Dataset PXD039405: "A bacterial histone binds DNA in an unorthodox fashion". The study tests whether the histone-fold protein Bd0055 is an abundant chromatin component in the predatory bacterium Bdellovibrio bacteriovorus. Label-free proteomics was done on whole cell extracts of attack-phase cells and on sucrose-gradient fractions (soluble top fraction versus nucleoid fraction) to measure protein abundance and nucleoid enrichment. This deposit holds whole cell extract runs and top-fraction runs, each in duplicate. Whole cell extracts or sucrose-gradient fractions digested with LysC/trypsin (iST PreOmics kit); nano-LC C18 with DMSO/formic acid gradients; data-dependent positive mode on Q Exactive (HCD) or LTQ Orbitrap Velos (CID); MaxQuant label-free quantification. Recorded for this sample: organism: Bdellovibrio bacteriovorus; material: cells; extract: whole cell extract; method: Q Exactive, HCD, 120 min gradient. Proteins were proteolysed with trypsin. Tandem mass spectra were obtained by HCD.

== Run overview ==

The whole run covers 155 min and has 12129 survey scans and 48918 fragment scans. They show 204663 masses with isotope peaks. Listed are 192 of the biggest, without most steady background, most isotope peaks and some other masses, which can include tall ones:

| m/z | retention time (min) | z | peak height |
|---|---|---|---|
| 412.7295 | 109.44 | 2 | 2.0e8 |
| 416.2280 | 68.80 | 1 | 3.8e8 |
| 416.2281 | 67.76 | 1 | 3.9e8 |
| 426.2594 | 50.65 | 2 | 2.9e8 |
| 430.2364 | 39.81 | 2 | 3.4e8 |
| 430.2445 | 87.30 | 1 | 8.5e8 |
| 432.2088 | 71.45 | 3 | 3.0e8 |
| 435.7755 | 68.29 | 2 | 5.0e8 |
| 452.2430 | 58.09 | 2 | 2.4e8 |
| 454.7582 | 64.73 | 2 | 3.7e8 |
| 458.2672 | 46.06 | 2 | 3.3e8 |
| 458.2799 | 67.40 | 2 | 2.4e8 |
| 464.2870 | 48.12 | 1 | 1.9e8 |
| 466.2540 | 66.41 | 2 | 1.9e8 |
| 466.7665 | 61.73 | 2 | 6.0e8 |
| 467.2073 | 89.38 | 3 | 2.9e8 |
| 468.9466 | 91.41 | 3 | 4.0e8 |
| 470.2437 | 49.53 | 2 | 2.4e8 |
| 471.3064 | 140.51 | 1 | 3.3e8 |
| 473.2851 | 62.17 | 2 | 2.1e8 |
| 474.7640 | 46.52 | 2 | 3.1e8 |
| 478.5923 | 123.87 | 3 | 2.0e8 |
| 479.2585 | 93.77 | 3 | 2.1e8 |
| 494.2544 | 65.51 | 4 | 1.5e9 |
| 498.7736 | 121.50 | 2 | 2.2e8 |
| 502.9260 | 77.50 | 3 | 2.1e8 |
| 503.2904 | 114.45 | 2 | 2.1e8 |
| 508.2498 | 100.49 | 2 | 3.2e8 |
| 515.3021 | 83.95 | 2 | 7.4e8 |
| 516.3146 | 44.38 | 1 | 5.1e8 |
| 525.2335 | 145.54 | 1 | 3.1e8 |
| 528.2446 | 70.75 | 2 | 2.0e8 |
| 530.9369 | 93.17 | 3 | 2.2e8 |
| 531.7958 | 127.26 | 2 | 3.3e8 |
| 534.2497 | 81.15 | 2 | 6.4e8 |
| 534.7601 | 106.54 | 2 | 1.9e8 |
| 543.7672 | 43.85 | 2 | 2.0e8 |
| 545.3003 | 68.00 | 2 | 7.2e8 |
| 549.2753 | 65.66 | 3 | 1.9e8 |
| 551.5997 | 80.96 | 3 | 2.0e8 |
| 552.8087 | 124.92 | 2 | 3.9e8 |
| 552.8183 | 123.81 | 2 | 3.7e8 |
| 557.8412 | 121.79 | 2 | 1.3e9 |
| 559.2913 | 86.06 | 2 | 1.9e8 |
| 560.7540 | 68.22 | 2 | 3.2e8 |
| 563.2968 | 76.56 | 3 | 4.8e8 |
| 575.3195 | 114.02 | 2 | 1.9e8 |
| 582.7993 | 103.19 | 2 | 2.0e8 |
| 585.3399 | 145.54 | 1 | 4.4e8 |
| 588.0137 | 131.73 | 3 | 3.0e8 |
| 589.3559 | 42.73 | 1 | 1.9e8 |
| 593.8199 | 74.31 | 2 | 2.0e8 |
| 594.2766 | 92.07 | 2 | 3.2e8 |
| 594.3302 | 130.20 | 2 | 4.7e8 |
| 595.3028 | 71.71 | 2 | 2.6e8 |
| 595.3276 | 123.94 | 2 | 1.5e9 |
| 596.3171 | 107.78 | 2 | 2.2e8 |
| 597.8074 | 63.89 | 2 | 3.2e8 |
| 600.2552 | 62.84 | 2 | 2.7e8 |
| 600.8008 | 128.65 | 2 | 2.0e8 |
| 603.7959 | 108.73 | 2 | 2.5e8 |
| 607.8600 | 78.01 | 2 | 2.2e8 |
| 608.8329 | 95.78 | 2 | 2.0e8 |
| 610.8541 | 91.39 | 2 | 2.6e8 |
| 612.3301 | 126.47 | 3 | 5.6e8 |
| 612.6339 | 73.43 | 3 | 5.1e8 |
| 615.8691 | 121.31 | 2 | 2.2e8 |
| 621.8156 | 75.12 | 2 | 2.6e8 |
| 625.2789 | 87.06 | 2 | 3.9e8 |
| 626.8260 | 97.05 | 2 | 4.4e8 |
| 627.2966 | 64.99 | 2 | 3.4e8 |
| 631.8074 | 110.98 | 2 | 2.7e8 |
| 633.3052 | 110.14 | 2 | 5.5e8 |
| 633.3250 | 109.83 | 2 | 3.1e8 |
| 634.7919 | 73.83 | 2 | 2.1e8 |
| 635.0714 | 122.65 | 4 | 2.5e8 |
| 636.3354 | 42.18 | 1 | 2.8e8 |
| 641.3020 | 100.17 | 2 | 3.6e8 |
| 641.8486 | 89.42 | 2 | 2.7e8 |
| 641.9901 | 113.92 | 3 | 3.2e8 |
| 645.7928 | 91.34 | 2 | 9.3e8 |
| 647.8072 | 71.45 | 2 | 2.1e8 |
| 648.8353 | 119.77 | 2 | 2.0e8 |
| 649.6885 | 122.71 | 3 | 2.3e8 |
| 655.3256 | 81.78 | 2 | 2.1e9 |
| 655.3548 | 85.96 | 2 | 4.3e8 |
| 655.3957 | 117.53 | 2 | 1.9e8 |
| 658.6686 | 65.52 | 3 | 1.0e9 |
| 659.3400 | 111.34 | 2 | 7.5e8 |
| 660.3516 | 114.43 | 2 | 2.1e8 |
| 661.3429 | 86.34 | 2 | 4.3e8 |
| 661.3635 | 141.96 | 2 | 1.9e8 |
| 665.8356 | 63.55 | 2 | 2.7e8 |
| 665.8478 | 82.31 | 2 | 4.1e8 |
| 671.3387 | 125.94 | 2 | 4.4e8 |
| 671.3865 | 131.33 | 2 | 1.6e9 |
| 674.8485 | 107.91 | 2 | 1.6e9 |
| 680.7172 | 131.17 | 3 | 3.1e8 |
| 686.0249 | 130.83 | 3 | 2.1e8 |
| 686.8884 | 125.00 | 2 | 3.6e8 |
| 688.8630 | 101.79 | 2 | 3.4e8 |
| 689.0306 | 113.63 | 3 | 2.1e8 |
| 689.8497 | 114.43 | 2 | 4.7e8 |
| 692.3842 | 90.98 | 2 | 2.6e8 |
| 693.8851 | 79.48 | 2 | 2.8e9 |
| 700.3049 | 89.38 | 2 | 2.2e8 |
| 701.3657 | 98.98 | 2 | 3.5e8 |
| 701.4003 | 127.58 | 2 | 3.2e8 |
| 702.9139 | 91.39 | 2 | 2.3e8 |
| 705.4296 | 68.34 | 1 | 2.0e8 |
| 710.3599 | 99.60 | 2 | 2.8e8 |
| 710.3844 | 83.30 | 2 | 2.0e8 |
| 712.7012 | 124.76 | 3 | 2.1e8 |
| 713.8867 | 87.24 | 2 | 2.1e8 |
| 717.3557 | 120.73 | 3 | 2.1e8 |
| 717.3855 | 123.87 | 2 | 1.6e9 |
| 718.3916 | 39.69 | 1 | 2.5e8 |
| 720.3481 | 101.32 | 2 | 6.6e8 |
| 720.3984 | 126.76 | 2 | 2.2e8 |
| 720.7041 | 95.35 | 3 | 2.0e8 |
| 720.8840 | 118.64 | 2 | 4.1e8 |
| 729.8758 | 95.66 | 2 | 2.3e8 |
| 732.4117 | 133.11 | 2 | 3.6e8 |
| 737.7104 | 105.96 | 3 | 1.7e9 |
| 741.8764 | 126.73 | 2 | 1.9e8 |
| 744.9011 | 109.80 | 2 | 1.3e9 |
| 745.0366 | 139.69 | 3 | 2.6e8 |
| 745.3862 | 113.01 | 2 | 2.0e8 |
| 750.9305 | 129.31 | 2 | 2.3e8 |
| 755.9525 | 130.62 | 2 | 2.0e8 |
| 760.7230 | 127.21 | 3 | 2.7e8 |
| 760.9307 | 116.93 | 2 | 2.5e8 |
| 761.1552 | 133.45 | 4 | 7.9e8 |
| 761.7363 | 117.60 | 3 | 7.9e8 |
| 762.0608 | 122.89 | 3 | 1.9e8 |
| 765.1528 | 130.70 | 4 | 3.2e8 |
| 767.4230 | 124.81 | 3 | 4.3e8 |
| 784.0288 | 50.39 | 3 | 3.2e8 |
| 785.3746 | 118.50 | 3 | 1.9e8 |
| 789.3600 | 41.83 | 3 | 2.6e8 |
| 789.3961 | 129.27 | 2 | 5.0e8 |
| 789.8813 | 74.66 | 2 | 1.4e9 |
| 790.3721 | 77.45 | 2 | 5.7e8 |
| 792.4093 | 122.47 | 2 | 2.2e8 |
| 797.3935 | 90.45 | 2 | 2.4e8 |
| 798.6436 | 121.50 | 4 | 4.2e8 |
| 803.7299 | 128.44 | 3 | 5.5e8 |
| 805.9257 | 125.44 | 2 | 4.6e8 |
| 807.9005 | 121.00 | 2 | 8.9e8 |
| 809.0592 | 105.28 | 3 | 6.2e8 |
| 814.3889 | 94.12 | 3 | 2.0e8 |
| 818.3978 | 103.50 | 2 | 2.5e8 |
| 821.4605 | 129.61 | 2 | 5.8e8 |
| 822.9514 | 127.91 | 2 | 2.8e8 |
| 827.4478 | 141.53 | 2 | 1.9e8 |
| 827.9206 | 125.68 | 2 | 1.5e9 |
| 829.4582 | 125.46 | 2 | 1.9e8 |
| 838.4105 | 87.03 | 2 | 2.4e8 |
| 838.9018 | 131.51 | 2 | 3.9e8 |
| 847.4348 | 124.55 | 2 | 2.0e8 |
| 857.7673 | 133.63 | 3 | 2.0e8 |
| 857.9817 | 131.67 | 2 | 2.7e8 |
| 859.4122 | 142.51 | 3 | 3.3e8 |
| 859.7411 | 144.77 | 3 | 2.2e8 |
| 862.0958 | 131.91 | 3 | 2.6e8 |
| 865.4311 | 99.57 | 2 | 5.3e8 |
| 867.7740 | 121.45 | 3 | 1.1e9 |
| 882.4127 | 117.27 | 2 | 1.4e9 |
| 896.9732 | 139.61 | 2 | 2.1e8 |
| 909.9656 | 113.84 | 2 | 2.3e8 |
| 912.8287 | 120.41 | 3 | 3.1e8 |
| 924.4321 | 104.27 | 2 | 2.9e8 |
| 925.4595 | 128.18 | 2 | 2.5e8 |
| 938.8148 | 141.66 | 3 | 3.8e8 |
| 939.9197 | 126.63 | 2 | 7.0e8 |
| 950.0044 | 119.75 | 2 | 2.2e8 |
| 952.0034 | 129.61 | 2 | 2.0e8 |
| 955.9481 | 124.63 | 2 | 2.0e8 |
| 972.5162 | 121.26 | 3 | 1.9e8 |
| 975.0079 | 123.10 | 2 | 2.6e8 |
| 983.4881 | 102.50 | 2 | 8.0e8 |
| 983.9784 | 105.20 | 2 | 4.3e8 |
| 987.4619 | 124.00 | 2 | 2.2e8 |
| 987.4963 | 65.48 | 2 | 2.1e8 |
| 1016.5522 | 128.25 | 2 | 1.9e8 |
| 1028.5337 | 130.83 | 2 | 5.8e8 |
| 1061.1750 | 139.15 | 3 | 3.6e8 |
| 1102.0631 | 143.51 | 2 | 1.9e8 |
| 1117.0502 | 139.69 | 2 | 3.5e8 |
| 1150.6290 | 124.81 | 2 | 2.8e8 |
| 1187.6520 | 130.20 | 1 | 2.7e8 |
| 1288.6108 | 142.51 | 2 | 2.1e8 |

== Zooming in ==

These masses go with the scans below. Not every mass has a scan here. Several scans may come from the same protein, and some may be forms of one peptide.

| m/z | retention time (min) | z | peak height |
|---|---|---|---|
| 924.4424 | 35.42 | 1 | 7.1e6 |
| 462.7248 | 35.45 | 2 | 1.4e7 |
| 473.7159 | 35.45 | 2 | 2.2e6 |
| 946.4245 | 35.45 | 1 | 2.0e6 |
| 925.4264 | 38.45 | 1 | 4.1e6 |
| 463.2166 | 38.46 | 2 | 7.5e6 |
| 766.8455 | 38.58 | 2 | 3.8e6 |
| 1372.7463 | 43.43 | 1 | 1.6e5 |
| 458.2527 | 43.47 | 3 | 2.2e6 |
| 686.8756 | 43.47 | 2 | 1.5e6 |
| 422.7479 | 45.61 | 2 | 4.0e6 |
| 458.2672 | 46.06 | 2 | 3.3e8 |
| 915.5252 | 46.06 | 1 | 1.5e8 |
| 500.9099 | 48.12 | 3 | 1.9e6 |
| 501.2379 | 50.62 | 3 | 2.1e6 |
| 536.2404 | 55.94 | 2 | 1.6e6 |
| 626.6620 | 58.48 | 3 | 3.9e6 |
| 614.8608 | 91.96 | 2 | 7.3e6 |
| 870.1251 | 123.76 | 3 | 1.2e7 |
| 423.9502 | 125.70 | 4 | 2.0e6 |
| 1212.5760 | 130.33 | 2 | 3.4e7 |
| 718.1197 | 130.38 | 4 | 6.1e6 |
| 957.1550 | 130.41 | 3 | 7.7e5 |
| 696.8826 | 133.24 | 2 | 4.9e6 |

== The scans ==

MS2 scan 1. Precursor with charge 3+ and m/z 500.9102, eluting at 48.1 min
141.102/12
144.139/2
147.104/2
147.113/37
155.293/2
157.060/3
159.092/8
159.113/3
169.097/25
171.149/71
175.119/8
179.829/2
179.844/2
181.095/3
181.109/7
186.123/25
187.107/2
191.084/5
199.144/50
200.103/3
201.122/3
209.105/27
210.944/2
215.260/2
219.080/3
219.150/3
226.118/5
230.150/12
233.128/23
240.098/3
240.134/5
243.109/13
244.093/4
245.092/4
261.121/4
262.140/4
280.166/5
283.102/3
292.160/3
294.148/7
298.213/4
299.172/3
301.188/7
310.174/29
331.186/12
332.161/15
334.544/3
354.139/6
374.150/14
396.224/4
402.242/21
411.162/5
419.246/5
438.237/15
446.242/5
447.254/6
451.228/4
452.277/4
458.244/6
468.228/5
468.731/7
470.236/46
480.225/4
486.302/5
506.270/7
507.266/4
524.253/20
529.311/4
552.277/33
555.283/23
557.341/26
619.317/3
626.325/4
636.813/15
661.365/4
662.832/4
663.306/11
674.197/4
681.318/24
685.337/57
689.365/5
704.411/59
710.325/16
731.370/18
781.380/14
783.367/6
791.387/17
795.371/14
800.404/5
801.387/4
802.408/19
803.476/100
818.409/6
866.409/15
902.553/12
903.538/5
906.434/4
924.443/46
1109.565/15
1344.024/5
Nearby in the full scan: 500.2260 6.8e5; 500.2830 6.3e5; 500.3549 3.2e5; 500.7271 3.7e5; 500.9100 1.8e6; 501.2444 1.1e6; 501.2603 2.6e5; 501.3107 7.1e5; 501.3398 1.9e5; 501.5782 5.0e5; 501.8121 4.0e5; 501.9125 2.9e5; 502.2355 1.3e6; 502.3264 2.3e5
Peptide: MPYK(+57.02)GSVENGAYK (favoured)
Protein: Outer membrane protein A (ompA, P0A911, Escherichia coli), if the peptide is right
Assignments:
mz,ion
685.34,y12++
924.44,y9
147.11,y1
552.28,y5
310.17,y2
681.32,y6
555.28,y10++
636.81,y11++
1109.57,y10
332.16,y6-H2O++
438.24,y4
374.15,b3-H2O
243.11,internal NGA
663.31,y6-H2O
446.24,internal PYK(+57.02)
689.37,internal PYK(+57.02)GSV
906.43,y9-H2O

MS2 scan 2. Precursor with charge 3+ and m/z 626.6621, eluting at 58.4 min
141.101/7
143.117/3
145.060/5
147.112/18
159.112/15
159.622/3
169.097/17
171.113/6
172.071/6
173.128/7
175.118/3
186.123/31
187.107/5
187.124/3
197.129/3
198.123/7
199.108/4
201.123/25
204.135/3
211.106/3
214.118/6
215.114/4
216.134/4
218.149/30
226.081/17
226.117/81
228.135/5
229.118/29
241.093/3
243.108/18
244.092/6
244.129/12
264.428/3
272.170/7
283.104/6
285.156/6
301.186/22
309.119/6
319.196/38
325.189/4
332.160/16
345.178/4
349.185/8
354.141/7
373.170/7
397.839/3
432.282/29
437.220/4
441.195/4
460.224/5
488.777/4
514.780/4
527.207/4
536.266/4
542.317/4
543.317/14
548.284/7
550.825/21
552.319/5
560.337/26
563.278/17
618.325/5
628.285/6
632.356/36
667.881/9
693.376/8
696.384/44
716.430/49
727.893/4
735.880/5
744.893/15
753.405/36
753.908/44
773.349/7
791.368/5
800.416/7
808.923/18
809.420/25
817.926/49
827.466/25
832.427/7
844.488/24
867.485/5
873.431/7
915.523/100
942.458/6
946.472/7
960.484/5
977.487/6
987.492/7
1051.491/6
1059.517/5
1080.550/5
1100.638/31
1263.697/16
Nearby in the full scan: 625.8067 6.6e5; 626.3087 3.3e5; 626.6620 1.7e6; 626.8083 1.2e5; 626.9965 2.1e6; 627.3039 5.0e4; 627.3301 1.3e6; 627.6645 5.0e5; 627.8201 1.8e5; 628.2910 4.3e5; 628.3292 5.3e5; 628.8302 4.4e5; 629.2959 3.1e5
Peptide: GSVENGAYK(+57.02)AQGVQLTAK (probable)
Protein: Outer membrane protein A (ompA, P0A911, Escherichia coli)
Assignments:
mz,ion
915.52,y9
226.12,b3-H2O
716.43,y7
817.93,y15++
753.91,y14++ isotope
696.38,y13++
319.20,y3
632.36,y11++
753.41,y14++
1100.64,y10
218.15,y2
432.28,y4
229.12,internal VE
560.34,y5
827.47,y8-NH3
201.12,y2-NH3
809.42,y15-NH3++
844.49,y8
301.19,y3-H2O
550.83,y10++
243.11,internal NGA
147.11,y1
808.92,y15-H2O++
169.10,internal SV-H2O
226.08,internal EN-H2O
1263.70,y11
159.11,internal SV-CO
744.89,y14-NH3++
543.32,y5-NH3
244.13,b3
667.88,y12++
349.19,internal YK(+57.02)
548.28,internal YK(+57.02)AQ
373.17,b4
285.16,internal QGV
244.09,internal EN
172.07,internal NG
187.11,internal SV
145.06,b2
228.14,internal VQ
216.13,a3
542.32,y10-NH3++
527.21,b6-NH3
345.18,a4
211.11,internal VE-H2O

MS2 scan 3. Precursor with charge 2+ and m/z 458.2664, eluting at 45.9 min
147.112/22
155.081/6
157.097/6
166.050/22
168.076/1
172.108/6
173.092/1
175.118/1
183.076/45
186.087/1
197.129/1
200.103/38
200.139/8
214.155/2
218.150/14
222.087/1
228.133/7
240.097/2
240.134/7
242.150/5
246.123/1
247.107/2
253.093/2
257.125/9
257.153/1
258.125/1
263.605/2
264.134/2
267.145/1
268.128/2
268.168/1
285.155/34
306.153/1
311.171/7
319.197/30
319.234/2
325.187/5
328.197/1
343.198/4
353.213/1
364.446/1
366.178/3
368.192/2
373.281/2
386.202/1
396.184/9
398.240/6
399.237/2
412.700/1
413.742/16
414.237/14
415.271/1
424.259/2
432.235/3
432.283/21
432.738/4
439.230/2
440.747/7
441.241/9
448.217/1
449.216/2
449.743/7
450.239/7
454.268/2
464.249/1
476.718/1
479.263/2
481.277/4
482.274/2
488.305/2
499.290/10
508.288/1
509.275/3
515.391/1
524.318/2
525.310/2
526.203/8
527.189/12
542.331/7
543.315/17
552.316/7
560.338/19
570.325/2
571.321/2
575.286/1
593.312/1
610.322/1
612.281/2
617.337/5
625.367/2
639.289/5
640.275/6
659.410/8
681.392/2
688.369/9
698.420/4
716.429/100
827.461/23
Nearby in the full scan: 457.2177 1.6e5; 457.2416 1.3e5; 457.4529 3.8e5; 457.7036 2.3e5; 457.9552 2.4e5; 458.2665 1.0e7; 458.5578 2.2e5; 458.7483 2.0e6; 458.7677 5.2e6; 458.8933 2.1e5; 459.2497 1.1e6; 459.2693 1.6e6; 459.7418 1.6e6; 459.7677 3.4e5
Relative to scan 2, this peptide measures about 962.45 Da lighter. Recurring here: scan 2's y1, y2, y3, y4, y5 and y7.
Peptide: AQGVQLTAK (secure)
Protein: Outer membrane protein A (ompA, P0A911, Escherichia coli)
Assignments:
mz,ion
716.43,y7
183.08,b2-NH3
200.10,b2
285.16,internal QGV
319.20,y3
827.46,y8-NH3
147.11,y1
432.28,y4
560.34,y5
543.32,y5-NH3
413.74,y8-H2O++
414.24,y8-NH3++
218.15,y2
257.13,b3
659.41,y6
200.14,y2-H2O
542.33,y5-H2O
228.13,internal VQ
398.24,internal GVQL
155.08,internal TA-H2O
157.10,internal GV
172.11,a2
325.19,internal QLT-H2O
242.15,internal QL
698.42,y7-H2O
343.20,internal QLT
240.10,b3-NH3
214.16,internal QL-CO
186.09,internal QG
173.09,internal TA

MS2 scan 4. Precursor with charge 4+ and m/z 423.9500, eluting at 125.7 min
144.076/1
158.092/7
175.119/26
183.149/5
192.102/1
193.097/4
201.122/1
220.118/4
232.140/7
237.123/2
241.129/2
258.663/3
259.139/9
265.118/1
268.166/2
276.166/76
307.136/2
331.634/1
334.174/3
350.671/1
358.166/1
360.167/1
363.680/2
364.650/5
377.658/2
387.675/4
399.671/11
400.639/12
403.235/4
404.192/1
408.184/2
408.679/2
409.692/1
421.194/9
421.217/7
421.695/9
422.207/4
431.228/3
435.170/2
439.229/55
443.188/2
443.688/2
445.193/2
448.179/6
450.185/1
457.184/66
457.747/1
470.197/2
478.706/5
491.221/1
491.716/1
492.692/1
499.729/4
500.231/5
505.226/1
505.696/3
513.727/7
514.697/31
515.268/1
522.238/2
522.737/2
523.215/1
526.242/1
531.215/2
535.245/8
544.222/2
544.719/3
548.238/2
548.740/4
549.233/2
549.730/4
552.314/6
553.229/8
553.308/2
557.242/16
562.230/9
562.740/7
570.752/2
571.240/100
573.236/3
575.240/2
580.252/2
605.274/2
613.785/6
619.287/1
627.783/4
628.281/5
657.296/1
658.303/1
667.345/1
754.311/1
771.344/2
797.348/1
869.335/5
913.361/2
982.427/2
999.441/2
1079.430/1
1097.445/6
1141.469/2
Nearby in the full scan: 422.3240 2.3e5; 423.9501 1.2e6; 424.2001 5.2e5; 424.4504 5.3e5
Peptide: LGYPITDDLDIYTR with a calcium ion in place of two protons (+37.947 Da) (unlocalised) (probable)
Protein: Outer membrane protein A (ompA, P0A911, Escherichia coli)
Assignments:
mz,ion
276.17,y2
439.23,y3
175.12,y1
259.14,y2-NH3
421.22,y3-H2O
158.09,y1-NH3
552.31,y4
403.24,a4
422.21,y3-NH3
220.12,y3++
431.23,b4
334.17,b3
575.24,y9++
1141.47,b10
913.36,b8
667.35,y5

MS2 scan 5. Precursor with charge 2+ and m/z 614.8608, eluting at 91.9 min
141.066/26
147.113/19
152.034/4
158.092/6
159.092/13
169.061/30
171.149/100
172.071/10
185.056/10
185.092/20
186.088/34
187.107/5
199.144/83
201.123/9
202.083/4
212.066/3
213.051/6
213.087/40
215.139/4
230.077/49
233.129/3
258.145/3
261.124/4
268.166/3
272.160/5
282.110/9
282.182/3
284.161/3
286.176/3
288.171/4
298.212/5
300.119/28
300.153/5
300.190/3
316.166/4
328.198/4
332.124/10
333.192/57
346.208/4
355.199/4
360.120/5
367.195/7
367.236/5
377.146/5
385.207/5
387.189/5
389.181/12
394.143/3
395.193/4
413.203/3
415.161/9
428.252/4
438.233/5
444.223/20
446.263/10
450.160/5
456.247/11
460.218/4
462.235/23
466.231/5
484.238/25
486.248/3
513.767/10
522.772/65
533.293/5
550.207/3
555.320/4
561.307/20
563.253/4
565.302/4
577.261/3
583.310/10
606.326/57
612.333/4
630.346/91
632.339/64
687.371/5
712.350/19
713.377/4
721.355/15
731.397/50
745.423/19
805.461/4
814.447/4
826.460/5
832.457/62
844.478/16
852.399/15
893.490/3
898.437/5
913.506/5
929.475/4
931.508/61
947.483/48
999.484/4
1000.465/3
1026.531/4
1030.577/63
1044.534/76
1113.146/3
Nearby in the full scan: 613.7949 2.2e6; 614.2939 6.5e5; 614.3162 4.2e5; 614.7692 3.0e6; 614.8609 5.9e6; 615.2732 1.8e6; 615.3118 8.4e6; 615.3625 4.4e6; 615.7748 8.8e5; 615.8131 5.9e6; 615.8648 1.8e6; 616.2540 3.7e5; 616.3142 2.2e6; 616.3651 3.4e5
Peptide: VVVSLTPSGLEK (secure)
Protein: Transcriptional regulator (Bd1425, Q6MN38)
Assignments:
mz,ion
171.15,a2
630.35,y6
199.14,b2
1030.58,y10
931.51,y9
731.40,y7
484.24,internal PSGLE
147.11,y1
844.48,y8
446.26,y4
913.51,y9-H2O
300.15,internal GLE
826.46,y8-H2O
387.19,internal SGLE
298.21,b3
367.24,b4-H2O
533.29,y5
355.20,internal PSGL
713.38,y7-H2O
612.33,y6-H2O
428.25,y4-H2O
282.18,internal VSL-H2O
268.17,internal VVS-H2O
258.15,y2-H2O
300.19,internal VSL
286.18,internal VVS
Apparently also in the isolation window: ANPDSLAVEWK (2+, m/z 615.31): b2 186.09, y2 333.19, y3 462.24, y5 632.34, y6 745.42, y7 832.46, y8 947.48, y9 1044.53

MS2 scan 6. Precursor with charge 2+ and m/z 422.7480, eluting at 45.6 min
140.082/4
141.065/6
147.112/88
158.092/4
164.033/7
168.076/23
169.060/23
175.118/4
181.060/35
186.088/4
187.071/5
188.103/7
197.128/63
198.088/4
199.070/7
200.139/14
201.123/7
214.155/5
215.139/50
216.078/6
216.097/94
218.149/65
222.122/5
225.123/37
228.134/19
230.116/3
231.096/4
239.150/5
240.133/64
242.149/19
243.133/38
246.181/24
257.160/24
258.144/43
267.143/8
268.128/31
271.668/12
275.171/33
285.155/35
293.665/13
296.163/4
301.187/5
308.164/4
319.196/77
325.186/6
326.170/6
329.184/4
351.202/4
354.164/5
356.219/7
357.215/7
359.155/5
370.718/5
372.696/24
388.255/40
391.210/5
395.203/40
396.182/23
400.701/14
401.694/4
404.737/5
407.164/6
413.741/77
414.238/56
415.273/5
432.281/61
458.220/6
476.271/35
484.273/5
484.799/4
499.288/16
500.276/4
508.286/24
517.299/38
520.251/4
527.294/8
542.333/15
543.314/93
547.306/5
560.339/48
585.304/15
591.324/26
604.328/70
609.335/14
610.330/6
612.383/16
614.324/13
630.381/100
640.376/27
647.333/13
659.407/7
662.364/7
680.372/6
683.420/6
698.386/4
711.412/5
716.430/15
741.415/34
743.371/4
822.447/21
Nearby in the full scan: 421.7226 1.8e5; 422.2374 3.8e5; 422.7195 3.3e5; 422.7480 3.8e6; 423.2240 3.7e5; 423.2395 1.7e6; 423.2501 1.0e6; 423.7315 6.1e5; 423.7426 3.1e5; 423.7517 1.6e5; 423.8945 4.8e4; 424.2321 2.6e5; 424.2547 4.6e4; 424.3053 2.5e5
Relative to scan 3, this peptide measures about 71.04 Da lighter. Shared peaks include that scan's y1, y2, y3, y4, y5, y6 and y7. Shifted by that mass: scan 3's b3 to 186.09 (b2 here).
Peptide: QGVQLTAK (secure)
Protein: Outer membrane protein A (ompA, P0A911, Escherichia coli)
Assignments:
mz,ion
543.31,y5-NH3
147.11,y1
319.20,y3
413.74,prec-H2O++
218.15,y2
197.13,internal LT-H2O
432.28,y4
414.24,prec-NH3++
215.14,internal LT
560.34,y5
395.20,b4-H2O
285.16,b3
268.13,b3-NH3
508.29,b5-H2O
257.16,a3
169.06,b2-NH3
168.08,b2-H2O
396.18,b4-NH3
242.15,internal QL
228.13,internal VQ
542.33,y5-H2O
716.43,y7
609.34,b6-H2O
200.14,y2-H2O
271.67,y5-H2O++
267.14,b3-H2O
659.41,y6
201.12,y2-NH3
680.37,b7-H2O
214.16,internal QL-CO
301.19,y3-H2O
698.39,b7
158.09,a2
186.09,b2

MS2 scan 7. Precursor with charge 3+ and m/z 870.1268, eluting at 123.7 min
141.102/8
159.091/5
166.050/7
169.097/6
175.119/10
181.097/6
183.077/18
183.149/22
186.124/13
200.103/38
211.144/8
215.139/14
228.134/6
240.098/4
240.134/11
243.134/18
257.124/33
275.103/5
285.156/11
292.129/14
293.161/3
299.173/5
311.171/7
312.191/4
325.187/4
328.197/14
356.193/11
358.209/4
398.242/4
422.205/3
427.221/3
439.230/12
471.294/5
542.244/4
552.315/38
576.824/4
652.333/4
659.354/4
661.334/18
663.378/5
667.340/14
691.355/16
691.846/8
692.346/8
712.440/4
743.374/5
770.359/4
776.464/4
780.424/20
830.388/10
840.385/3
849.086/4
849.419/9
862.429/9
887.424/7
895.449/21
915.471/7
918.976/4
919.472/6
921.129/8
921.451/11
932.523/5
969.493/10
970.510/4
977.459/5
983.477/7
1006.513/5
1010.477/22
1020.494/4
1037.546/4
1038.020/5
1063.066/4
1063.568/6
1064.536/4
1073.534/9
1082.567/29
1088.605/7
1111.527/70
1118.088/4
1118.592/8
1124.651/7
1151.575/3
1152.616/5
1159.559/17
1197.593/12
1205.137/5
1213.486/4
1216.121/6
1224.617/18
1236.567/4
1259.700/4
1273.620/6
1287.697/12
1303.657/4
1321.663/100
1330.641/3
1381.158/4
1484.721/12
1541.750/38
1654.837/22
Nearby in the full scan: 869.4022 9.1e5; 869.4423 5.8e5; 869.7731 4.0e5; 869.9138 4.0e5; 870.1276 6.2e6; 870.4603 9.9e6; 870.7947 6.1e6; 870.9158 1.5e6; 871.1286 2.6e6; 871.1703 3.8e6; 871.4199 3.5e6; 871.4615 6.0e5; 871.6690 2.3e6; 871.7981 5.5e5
Compared with scan 4, the neutral mass is about 915.59 Da heavier. Shared peaks include that scan's y1, y3, y4 and y5.
Peptide: AQGVQLTAK(+57.02)LGYPITDDLDIYTR (favoured)
Protein: Outer membrane protein A (ompA, P0A911, Escherichia coli), if the peptide is right
Assignments:
mz,ion
1321.66,y11
1111.53,y9
552.32,y4
1541.75,y13
200.10,b2
257.12,b3
183.15,internal PI-CO
1010.48,y8
1654.84,y14
895.45,y7
780.42,y6
661.33,y11++
183.08,b2-NH3
1224.62,y10
328.20,a4
215.14,internal LT
667.34,y5
1484.72,y12
439.23,y3
1287.70,b12
356.19,b4
285.16,internal QGV
175.12,y1
211.14,internal PI
1118.59,y19-H2O++ isotope
1124.65,b11
1063.57,y18++ isotope
228.13,internal VQ
1006.51,y17++
1205.14,y21++
471.29,internal LTAK(+57.02)
312.19,internal PIT
240.10,b3-NH3
542.24,internal PITDD
1303.66,y11-H2O
1118.09,y19-H2O++
398.24,internal GVQL
358.21,internal TAK(+57.02)
652.33,y11-H2O++
1063.07,y18++
427.22,internal PITD
422.21,y3-NH3

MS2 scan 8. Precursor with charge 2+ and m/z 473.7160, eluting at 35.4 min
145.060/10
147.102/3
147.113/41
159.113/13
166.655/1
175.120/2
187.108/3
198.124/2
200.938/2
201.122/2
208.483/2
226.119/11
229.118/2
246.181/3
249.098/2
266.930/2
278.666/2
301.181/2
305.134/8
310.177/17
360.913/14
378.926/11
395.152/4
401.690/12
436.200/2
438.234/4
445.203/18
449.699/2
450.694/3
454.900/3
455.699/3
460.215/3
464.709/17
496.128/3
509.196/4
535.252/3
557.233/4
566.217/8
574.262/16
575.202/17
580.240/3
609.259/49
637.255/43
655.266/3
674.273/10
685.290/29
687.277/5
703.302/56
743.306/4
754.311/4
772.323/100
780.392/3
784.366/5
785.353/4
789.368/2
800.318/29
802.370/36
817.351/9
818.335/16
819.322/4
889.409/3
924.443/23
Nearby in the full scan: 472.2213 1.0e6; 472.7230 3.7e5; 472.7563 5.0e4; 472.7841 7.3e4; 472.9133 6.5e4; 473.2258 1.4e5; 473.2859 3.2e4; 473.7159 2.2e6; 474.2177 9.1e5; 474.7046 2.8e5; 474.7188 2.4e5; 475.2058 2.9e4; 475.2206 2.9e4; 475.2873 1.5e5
Peptide: GSVENGAYK with a sodium ion in place of a proton (+21.982 Da) (unlocalised) (probable)
Protein: Outer membrane protein A (ompA, P0A911, Escherichia coli)
Assignments:
mz,ion
772.32,a8
703.30,y6
609.26,a7
637.26,b7
147.11,y1
802.37,y7
685.29,y6-H2O
800.32,b8
445.20,y8++
310.18,y2
464.71,prec-H2O++
159.11,internal SV-CO
401.69,y7++
226.12,b3-H2O
145.06,b2
566.22,b6
784.37,y7-H2O
438.23,y4
509.20,b5
395.15,b4
535.25,y5-NH3
889.41,y8
187.11,internal SV
436.20,y8-H2O++

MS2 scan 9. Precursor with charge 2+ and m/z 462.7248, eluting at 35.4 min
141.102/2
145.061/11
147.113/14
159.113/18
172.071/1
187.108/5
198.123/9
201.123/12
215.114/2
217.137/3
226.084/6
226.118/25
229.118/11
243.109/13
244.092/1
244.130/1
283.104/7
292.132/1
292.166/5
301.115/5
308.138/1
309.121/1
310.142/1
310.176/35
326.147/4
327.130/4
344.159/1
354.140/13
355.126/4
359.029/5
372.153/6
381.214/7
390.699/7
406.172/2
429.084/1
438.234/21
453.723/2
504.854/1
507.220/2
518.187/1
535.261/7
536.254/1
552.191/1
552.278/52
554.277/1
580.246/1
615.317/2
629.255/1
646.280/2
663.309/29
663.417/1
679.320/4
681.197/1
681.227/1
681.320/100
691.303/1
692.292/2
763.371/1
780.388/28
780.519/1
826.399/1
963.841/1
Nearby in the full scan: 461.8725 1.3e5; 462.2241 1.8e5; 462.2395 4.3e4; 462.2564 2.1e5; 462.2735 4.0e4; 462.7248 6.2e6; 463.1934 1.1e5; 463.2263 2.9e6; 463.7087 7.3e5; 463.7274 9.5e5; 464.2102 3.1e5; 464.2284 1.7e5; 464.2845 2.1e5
Compared with scan 8, this peptide measures about 21.98 Da lighter. Shared peaks include scan 8's b2, y1, y2 and y4. Shifted by that mass, divided by the ion's charge: scan 8's y6 to 681.32, y7 to 780.39, y7++ to 390.70.
Peptide: GSVENGAYK (secure)
Protein: Outer membrane protein A (ompA, P0A911, Escherichia coli)
Assignments:
mz,ion
681.32,y6
552.28,y5
310.18,y2
663.31,y6-H2O
780.39,y7
226.12,b3-H2O
438.23,y4
159.11,internal SV-CO
147.11,y1
243.11,internal NGA
201.12,internal VE-CO
145.06,b2
229.12,internal VE
381.21,y3
390.70,y7++
283.10,internal ENG-H2O
226.08,internal EN-H2O
372.15,internal ENGA
292.17,y2-H2O
301.12,internal ENG
187.11,internal SV
406.17,internal NGAY
453.72,prec-H2O++
244.13,b3
172.07,internal NG
244.09,internal EN

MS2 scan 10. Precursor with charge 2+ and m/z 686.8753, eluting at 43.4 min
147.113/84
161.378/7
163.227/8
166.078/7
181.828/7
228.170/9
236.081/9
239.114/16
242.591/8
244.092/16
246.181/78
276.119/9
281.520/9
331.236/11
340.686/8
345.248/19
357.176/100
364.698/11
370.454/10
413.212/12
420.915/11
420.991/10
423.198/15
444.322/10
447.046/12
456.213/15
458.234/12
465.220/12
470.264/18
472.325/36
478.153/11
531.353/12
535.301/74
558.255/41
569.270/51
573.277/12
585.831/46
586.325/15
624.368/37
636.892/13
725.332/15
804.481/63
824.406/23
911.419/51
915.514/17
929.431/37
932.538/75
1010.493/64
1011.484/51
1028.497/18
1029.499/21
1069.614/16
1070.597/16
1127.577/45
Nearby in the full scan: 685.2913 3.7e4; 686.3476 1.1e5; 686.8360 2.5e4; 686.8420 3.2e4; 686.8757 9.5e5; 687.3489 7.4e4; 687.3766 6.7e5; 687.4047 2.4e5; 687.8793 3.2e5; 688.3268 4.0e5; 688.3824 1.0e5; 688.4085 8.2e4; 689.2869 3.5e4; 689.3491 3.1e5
Peptide: TTTHQSSVSVVVK (secure)
Protein: Transcriptional regulator (Bd1425, Q6MN38)
Assignments:
mz,ion
147.11,y1
246.18,y2
932.54,y9
535.30,y10++
1010.49,b10-H2O
804.48,y8
911.42,b9-H2O
1011.48,b10-NH3
569.27,b5
585.83,y11++
1127.58,b11
929.43,b9
1029.50,b10 isotope
345.25,y3
1028.50,b10
915.51,y9-NH3
239.11,internal TH
1069.61,y10
725.33,b7-H2O
423.20,b4-H2O
456.21,b9-H2O++
465.22,b9++
531.35,y5
444.32,y4
228.17,y2-H2O

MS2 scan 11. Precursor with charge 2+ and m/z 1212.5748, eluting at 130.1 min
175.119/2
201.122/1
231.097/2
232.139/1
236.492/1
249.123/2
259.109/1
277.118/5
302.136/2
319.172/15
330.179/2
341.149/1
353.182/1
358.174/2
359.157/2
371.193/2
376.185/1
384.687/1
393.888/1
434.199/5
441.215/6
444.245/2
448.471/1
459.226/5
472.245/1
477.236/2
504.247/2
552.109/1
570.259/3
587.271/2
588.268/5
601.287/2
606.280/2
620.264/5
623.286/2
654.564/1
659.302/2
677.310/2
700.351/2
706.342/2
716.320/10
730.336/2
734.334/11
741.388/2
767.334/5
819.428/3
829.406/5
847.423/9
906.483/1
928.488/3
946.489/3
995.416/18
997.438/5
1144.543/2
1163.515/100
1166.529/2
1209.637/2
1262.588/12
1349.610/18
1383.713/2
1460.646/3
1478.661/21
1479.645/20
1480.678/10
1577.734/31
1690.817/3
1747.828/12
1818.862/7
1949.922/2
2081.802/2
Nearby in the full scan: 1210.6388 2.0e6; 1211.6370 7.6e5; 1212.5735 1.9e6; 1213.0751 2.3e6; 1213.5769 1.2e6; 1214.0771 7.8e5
Peptide: EFVTEAGIVESVPAPMFGEDSGR (secure)
Protein: Transcriptional regulator (Bd1425, Q6MN38)
Assignments:
mz,ion
1163.52,y11
1577.73,y15
1478.66,y14
995.42,y9
1349.61,y13
319.17,y3
1262.59,y12
1747.83,y17
734.33,b7
716.32,b7-H2O
847.42,b8
1818.86,y18
277.12,b2
620.26,y6
459.23,b4-H2O
829.41,b8-H2O
767.33,y7
588.27,b5-H2O
434.20,y4
1460.65,y14-H2O
1690.82,y16
819.43,a8
946.49,b9
928.49,b9-H2O
249.12,a2
1144.54,b11-H2O
359.16,internal TEAG
659.30,b6-H2O
677.31,b6
358.17,b3-H2O
231.10,internal TE
371.19,internal EAGI
175.12,y1
623.29,y12-NH3++
706.34,a7
302.14,internal TEA
606.28,b5
477.24,b4
259.11,b2-H2O
376.19,b3
232.14,y2
201.12,internal VT

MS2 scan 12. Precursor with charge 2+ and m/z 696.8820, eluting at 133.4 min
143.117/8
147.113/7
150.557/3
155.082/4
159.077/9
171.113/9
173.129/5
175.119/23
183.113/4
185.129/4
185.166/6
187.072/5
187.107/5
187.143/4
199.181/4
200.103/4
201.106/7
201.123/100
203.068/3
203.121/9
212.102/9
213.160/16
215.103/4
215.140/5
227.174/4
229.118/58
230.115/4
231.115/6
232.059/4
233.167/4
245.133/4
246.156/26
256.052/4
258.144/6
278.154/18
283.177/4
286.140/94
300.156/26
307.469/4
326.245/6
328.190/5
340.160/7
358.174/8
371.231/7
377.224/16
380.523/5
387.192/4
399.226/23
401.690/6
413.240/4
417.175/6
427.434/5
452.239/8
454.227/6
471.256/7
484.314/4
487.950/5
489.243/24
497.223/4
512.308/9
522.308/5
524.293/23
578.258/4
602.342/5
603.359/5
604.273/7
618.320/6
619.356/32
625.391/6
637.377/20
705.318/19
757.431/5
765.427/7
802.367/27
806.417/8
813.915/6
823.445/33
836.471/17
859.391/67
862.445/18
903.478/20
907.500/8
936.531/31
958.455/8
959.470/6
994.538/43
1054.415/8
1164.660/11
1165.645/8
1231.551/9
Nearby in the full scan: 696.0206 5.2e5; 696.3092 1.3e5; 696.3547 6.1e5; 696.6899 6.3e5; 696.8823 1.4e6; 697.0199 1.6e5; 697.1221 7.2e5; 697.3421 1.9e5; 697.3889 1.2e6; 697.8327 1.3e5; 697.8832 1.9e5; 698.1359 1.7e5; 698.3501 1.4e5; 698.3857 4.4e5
Peptide: DLGLSAAQIFVMK (secure)
Protein: Transcriptional regulator (Bd1425, Q6MN38)
Assignments:
mz,ion
201.12,a2
286.14,b3
229.12,b2
994.54,y9
399.23,b4
524.29,y4
637.38,y5
278.15,y2
836.47,y7
377.22,y3
1164.66,y11
212.10,internal SAA-H2O
358.17,internal SAAQ
907.50,y8
371.23,a4
147.11,y1
765.43,y6
258.14,a3
230.12,internal SAA

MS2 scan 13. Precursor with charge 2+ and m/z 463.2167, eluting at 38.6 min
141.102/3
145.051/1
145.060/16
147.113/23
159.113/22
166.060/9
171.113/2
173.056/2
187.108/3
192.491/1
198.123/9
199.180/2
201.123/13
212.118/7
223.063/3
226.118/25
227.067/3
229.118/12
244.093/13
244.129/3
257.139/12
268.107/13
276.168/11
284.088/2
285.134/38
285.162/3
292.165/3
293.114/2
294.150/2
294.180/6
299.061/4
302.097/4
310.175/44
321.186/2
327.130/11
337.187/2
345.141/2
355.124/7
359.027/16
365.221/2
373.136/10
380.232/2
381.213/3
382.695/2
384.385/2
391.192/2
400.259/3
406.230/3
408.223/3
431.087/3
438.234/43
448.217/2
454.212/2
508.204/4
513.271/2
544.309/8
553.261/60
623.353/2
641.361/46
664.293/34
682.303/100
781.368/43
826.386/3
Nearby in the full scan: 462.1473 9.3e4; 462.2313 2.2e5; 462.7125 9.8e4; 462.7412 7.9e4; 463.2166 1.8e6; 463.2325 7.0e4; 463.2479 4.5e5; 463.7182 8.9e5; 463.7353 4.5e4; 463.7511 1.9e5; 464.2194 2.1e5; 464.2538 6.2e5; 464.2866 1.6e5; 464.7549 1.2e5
Against scan 9, the neutral mass is about 0.98 Da heavier. The peaks in common include that scan's b2, b3, y1, y2, y3 and y4. Shifted by that mass, divided by the ion's charge: scan 9's y5 to 553.26, y6 to 682.30, y7 to 781.37, y7++ to 391.19.
Peptide: GSVEN(+0.98)GAYK (secure)
Protein: Outer membrane protein A (ompA, P0A911, Escherichia coli)
Assignments:
mz,ion
682.30,y6
553.26,y5
310.18,y2
781.37,y7
438.23,y4
664.29,y6-H2O
226.12,b3-H2O
147.11,y1
159.11,internal SV-CO
145.06,b2
244.09,internal N(+0.98)GA
201.12,internal VE-CO
229.12,internal VE
373.14,internal EN(+0.98)GA
302.10,internal EN(+0.98)G
381.21,y3
187.11,internal SV
244.13,b3
292.17,y2-H2O
173.06,internal N(+0.98)G
284.09,internal EN(+0.98)G-H2O
391.19,y7++
454.21,prec-H2O++

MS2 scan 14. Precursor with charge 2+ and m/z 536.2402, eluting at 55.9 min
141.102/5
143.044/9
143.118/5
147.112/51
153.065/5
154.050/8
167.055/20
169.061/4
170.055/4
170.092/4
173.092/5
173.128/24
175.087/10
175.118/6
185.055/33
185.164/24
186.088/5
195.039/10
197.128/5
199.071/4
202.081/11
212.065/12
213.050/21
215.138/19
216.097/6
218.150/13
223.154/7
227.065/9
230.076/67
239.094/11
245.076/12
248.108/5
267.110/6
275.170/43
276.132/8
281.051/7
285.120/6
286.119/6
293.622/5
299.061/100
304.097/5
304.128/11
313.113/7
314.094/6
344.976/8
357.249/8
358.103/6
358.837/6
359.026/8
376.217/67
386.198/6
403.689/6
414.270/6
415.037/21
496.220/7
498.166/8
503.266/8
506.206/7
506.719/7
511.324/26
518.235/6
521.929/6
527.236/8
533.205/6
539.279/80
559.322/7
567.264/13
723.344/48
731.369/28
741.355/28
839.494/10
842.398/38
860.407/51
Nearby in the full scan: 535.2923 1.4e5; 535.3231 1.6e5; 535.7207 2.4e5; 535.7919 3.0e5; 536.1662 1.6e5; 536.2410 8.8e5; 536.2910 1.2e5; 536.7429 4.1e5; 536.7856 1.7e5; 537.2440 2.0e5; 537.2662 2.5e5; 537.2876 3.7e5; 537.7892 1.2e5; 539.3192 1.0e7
Peptide: DNTW(+15.99)YTGAK (probable)
Protein: Outer membrane protein A (ompA, P0A911, Escherichia coli)
Assignments:
mz,ion
539.28,y5
230.08,b2
376.22,y4
147.11,y1
723.34,y6-H2O
275.17,y3
842.40,y7
741.36,y6
213.05,b2-NH3
218.15,y2
212.07,b2-H2O
202.08,a2
304.13,internal TW(+15.99)
276.13,internal TW(+15.99)-CO
527.24,prec-H2O++
313.11,b3-H2O
533.21,b4
286.12,internal TW(+15.99)-H2O
216.10,internal NT
314.09,b3-NH3

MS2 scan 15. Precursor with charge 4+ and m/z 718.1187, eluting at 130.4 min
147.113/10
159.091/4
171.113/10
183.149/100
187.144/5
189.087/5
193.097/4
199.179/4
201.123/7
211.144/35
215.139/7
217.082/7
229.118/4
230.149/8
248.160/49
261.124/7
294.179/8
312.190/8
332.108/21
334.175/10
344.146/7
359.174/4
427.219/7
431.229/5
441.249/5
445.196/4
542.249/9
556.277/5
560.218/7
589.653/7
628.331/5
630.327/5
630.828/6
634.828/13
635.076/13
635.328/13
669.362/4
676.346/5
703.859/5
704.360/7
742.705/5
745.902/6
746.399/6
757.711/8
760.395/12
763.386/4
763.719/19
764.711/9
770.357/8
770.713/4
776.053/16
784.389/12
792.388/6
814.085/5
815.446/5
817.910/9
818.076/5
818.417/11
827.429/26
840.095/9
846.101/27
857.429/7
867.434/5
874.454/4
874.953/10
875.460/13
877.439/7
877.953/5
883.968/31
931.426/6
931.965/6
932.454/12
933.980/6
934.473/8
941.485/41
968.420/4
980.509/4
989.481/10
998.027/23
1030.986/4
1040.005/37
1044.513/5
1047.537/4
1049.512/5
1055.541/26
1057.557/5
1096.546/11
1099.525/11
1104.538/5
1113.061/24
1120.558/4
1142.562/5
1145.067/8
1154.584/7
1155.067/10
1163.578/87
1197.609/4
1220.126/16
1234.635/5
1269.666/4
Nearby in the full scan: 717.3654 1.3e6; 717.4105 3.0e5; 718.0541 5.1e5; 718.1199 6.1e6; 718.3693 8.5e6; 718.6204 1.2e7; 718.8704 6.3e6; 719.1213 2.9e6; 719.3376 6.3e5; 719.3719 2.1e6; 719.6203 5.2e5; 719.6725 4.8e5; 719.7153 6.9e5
Against scan 4, the neutral mass is about 1176.67 Da heavier. The peaks in common include scan 4's b3 and b4. Moved by the same mass, divided by the ion's charge: scan 4's y9++ to 1163.58 (y20++ here).
Peptide: LGYPITDDLDIYTRLGGMVWRADTK (secure)
Protein: Outer membrane protein A (ompA, P0A911, Escherichia coli)
Assignments:
mz,ion
183.15,internal PI-CO
1163.58,y20++
248.16,y2
941.49,y16++
211.14,internal PI
883.97,y15++
846.10,y22+++
1055.54,y18++
827.43,y14++
1113.06,y19++
998.03,y17++
332.11,internal TDD
776.05,y20+++
1220.13,y21++
635.08,y22++++ isotope
635.33,y22++++ 2nd isotope
634.83,y22++++
760.40,b7
818.42,y14-H2O++
1155.07,y20-NH3++
334.18,b3
989.48,y8-NH3
171.11,b2
147.11,y1
542.25,internal PITDD
312.19,internal PIT
294.18,internal PIT-H2O
230.15,y2-H2O
201.12,internal DL-CO
589.65,y15+++
1154.58,y20-H2O++
217.08,internal TD
344.15,internal DDL
427.22,internal PITD
215.14,internal IT
261.12,internal YP
746.40,y13++ isotope
745.90,y13++
1104.54,y19-NH3++
431.23,b4
189.09,internal TD-CO
187.14,internal IT-CO
445.20,internal ITDD
1120.56,y10
159.09,W immonium
229.12,internal DL
359.17,internal LGGM
1047.54,b19++

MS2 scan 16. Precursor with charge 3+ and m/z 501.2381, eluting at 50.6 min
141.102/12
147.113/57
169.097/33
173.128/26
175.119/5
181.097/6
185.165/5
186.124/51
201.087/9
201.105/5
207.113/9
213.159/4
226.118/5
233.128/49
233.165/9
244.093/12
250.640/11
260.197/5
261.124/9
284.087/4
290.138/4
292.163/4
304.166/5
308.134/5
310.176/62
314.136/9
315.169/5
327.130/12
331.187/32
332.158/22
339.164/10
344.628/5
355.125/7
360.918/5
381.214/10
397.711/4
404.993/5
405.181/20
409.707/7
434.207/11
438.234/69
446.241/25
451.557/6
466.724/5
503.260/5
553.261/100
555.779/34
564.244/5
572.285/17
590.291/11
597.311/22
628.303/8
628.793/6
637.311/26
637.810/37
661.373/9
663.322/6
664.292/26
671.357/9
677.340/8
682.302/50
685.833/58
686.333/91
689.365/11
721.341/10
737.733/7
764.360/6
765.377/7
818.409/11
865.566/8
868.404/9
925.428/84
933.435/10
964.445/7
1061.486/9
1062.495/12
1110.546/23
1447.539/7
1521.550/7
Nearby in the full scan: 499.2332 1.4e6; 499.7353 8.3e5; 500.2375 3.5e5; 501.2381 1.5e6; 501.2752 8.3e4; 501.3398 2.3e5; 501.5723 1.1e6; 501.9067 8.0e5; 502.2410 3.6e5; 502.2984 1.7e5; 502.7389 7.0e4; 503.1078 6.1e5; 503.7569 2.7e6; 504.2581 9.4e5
Compared with scan 9, the neutral mass is about 577.26 Da heavier. Recurring here: scan 9's y1, y2, y3 and y4.
Peptide: MPYK(+58.01)GSVENGAYK (uncertain)
Protein: Outer membrane protein A (ompA, P0A911, Escherichia coli), if the peptide is right
Assignments:
mz,ion
686.33,y12++ isotope
438.23,y4
310.18,y2
685.83,y12++
147.11,y1
637.81,y11++ isotope
555.78,y10++
664.29,y6-NH3
637.31,y11++
1110.55,y10
332.16,y6-H2O++
381.21,y3
628.30,y11-H2O++
628.79,y11-NH3++
201.11,a2
292.16,y2-H2O

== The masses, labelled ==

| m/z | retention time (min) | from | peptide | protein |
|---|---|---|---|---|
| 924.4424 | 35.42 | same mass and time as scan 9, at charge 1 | GSVENGAYK | ompA |
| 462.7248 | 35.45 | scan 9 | GSVENGAYK | ompA |
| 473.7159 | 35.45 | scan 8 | GSVENGAYK + a sodium ion in place of a proton (+21.982 Da) (site open) | ompA |
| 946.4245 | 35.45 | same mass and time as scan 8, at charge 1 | GSVENGAYK with a sodium ion in place of a proton (+21.982 Da); the site is not settled | ompA |
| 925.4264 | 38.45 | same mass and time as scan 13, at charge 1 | GSVEN(+0.98)GAYK | ompA |
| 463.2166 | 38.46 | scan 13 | GSVEN(+0.98)GAYK | ompA |
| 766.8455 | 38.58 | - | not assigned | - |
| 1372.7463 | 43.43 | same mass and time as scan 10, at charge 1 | TTTHQSSVSVVVK | Transcriptional regulator (Q6MN38) |
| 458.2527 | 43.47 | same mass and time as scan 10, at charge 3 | TTTHQSSVSVVVK | Transcriptional regulator (Q6MN38) |
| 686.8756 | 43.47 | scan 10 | TTTHQSSVSVVVK | Transcriptional regulator (Q6MN38) |
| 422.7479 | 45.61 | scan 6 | QGVQLTAK | ompA |
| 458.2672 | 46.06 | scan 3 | AQGVQLTAK | ompA |
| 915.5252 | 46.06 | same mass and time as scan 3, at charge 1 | AQGVQLTAK | ompA |
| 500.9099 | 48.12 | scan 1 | MPYK(+57.02)GSVENGAYK (uncertain) | ompA, if the peptide is right |
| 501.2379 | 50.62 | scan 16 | MPYK(+58.01)GSVENGAYK (uncertain) | ompA, if the peptide is right |
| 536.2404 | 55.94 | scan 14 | DNTW(+15.99)YTGAK | ompA |
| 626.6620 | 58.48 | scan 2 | GSVENGAYK(+57.02)AQGVQLTAK | ompA |
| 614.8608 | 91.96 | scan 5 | VVVSLTPSGLEK | Transcriptional regulator (Q6MN38) |
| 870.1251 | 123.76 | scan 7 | AQGVQLTAK(+57.02)LGYPITDDLDIYTR (uncertain) | ompA, if the peptide is right |
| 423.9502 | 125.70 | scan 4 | LGYPITDDLDIYTR and a calcium ion in place of two protons (+37.947 Da), position not fixed by the fragments | ompA |
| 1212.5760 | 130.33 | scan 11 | EFVTEAGIVESVPAPMFGEDSGR | Transcriptional regulator (Q6MN38) |
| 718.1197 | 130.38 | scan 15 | LGYPITDDLDIYTRLGGMVWRADTK | ompA |
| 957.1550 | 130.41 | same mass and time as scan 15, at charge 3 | LGYPITDDLDIYTRLGGMVWRADTK | ompA |
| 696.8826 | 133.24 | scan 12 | DLGLSAAQIFVMK | Transcriptional regulator (Q6MN38) |

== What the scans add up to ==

- Scans 2, 3, 4, 6, 8, 9, 13, 14 and 15: 7 peptides of Outer membrane protein A (ompA, P0A911, Escherichia coli). These scans cover residues 25-33 and 86-128 of its 346 residues. Scans 1, 7 and 16 may belong here too.
- Scans 5, 10, 11 and 12: 4 peptides of Transcriptional regulator (Bd1425, Q6MN38). These scans cover residues 21-33, 50-62, 82-93 and 126-148 of its 148 residues.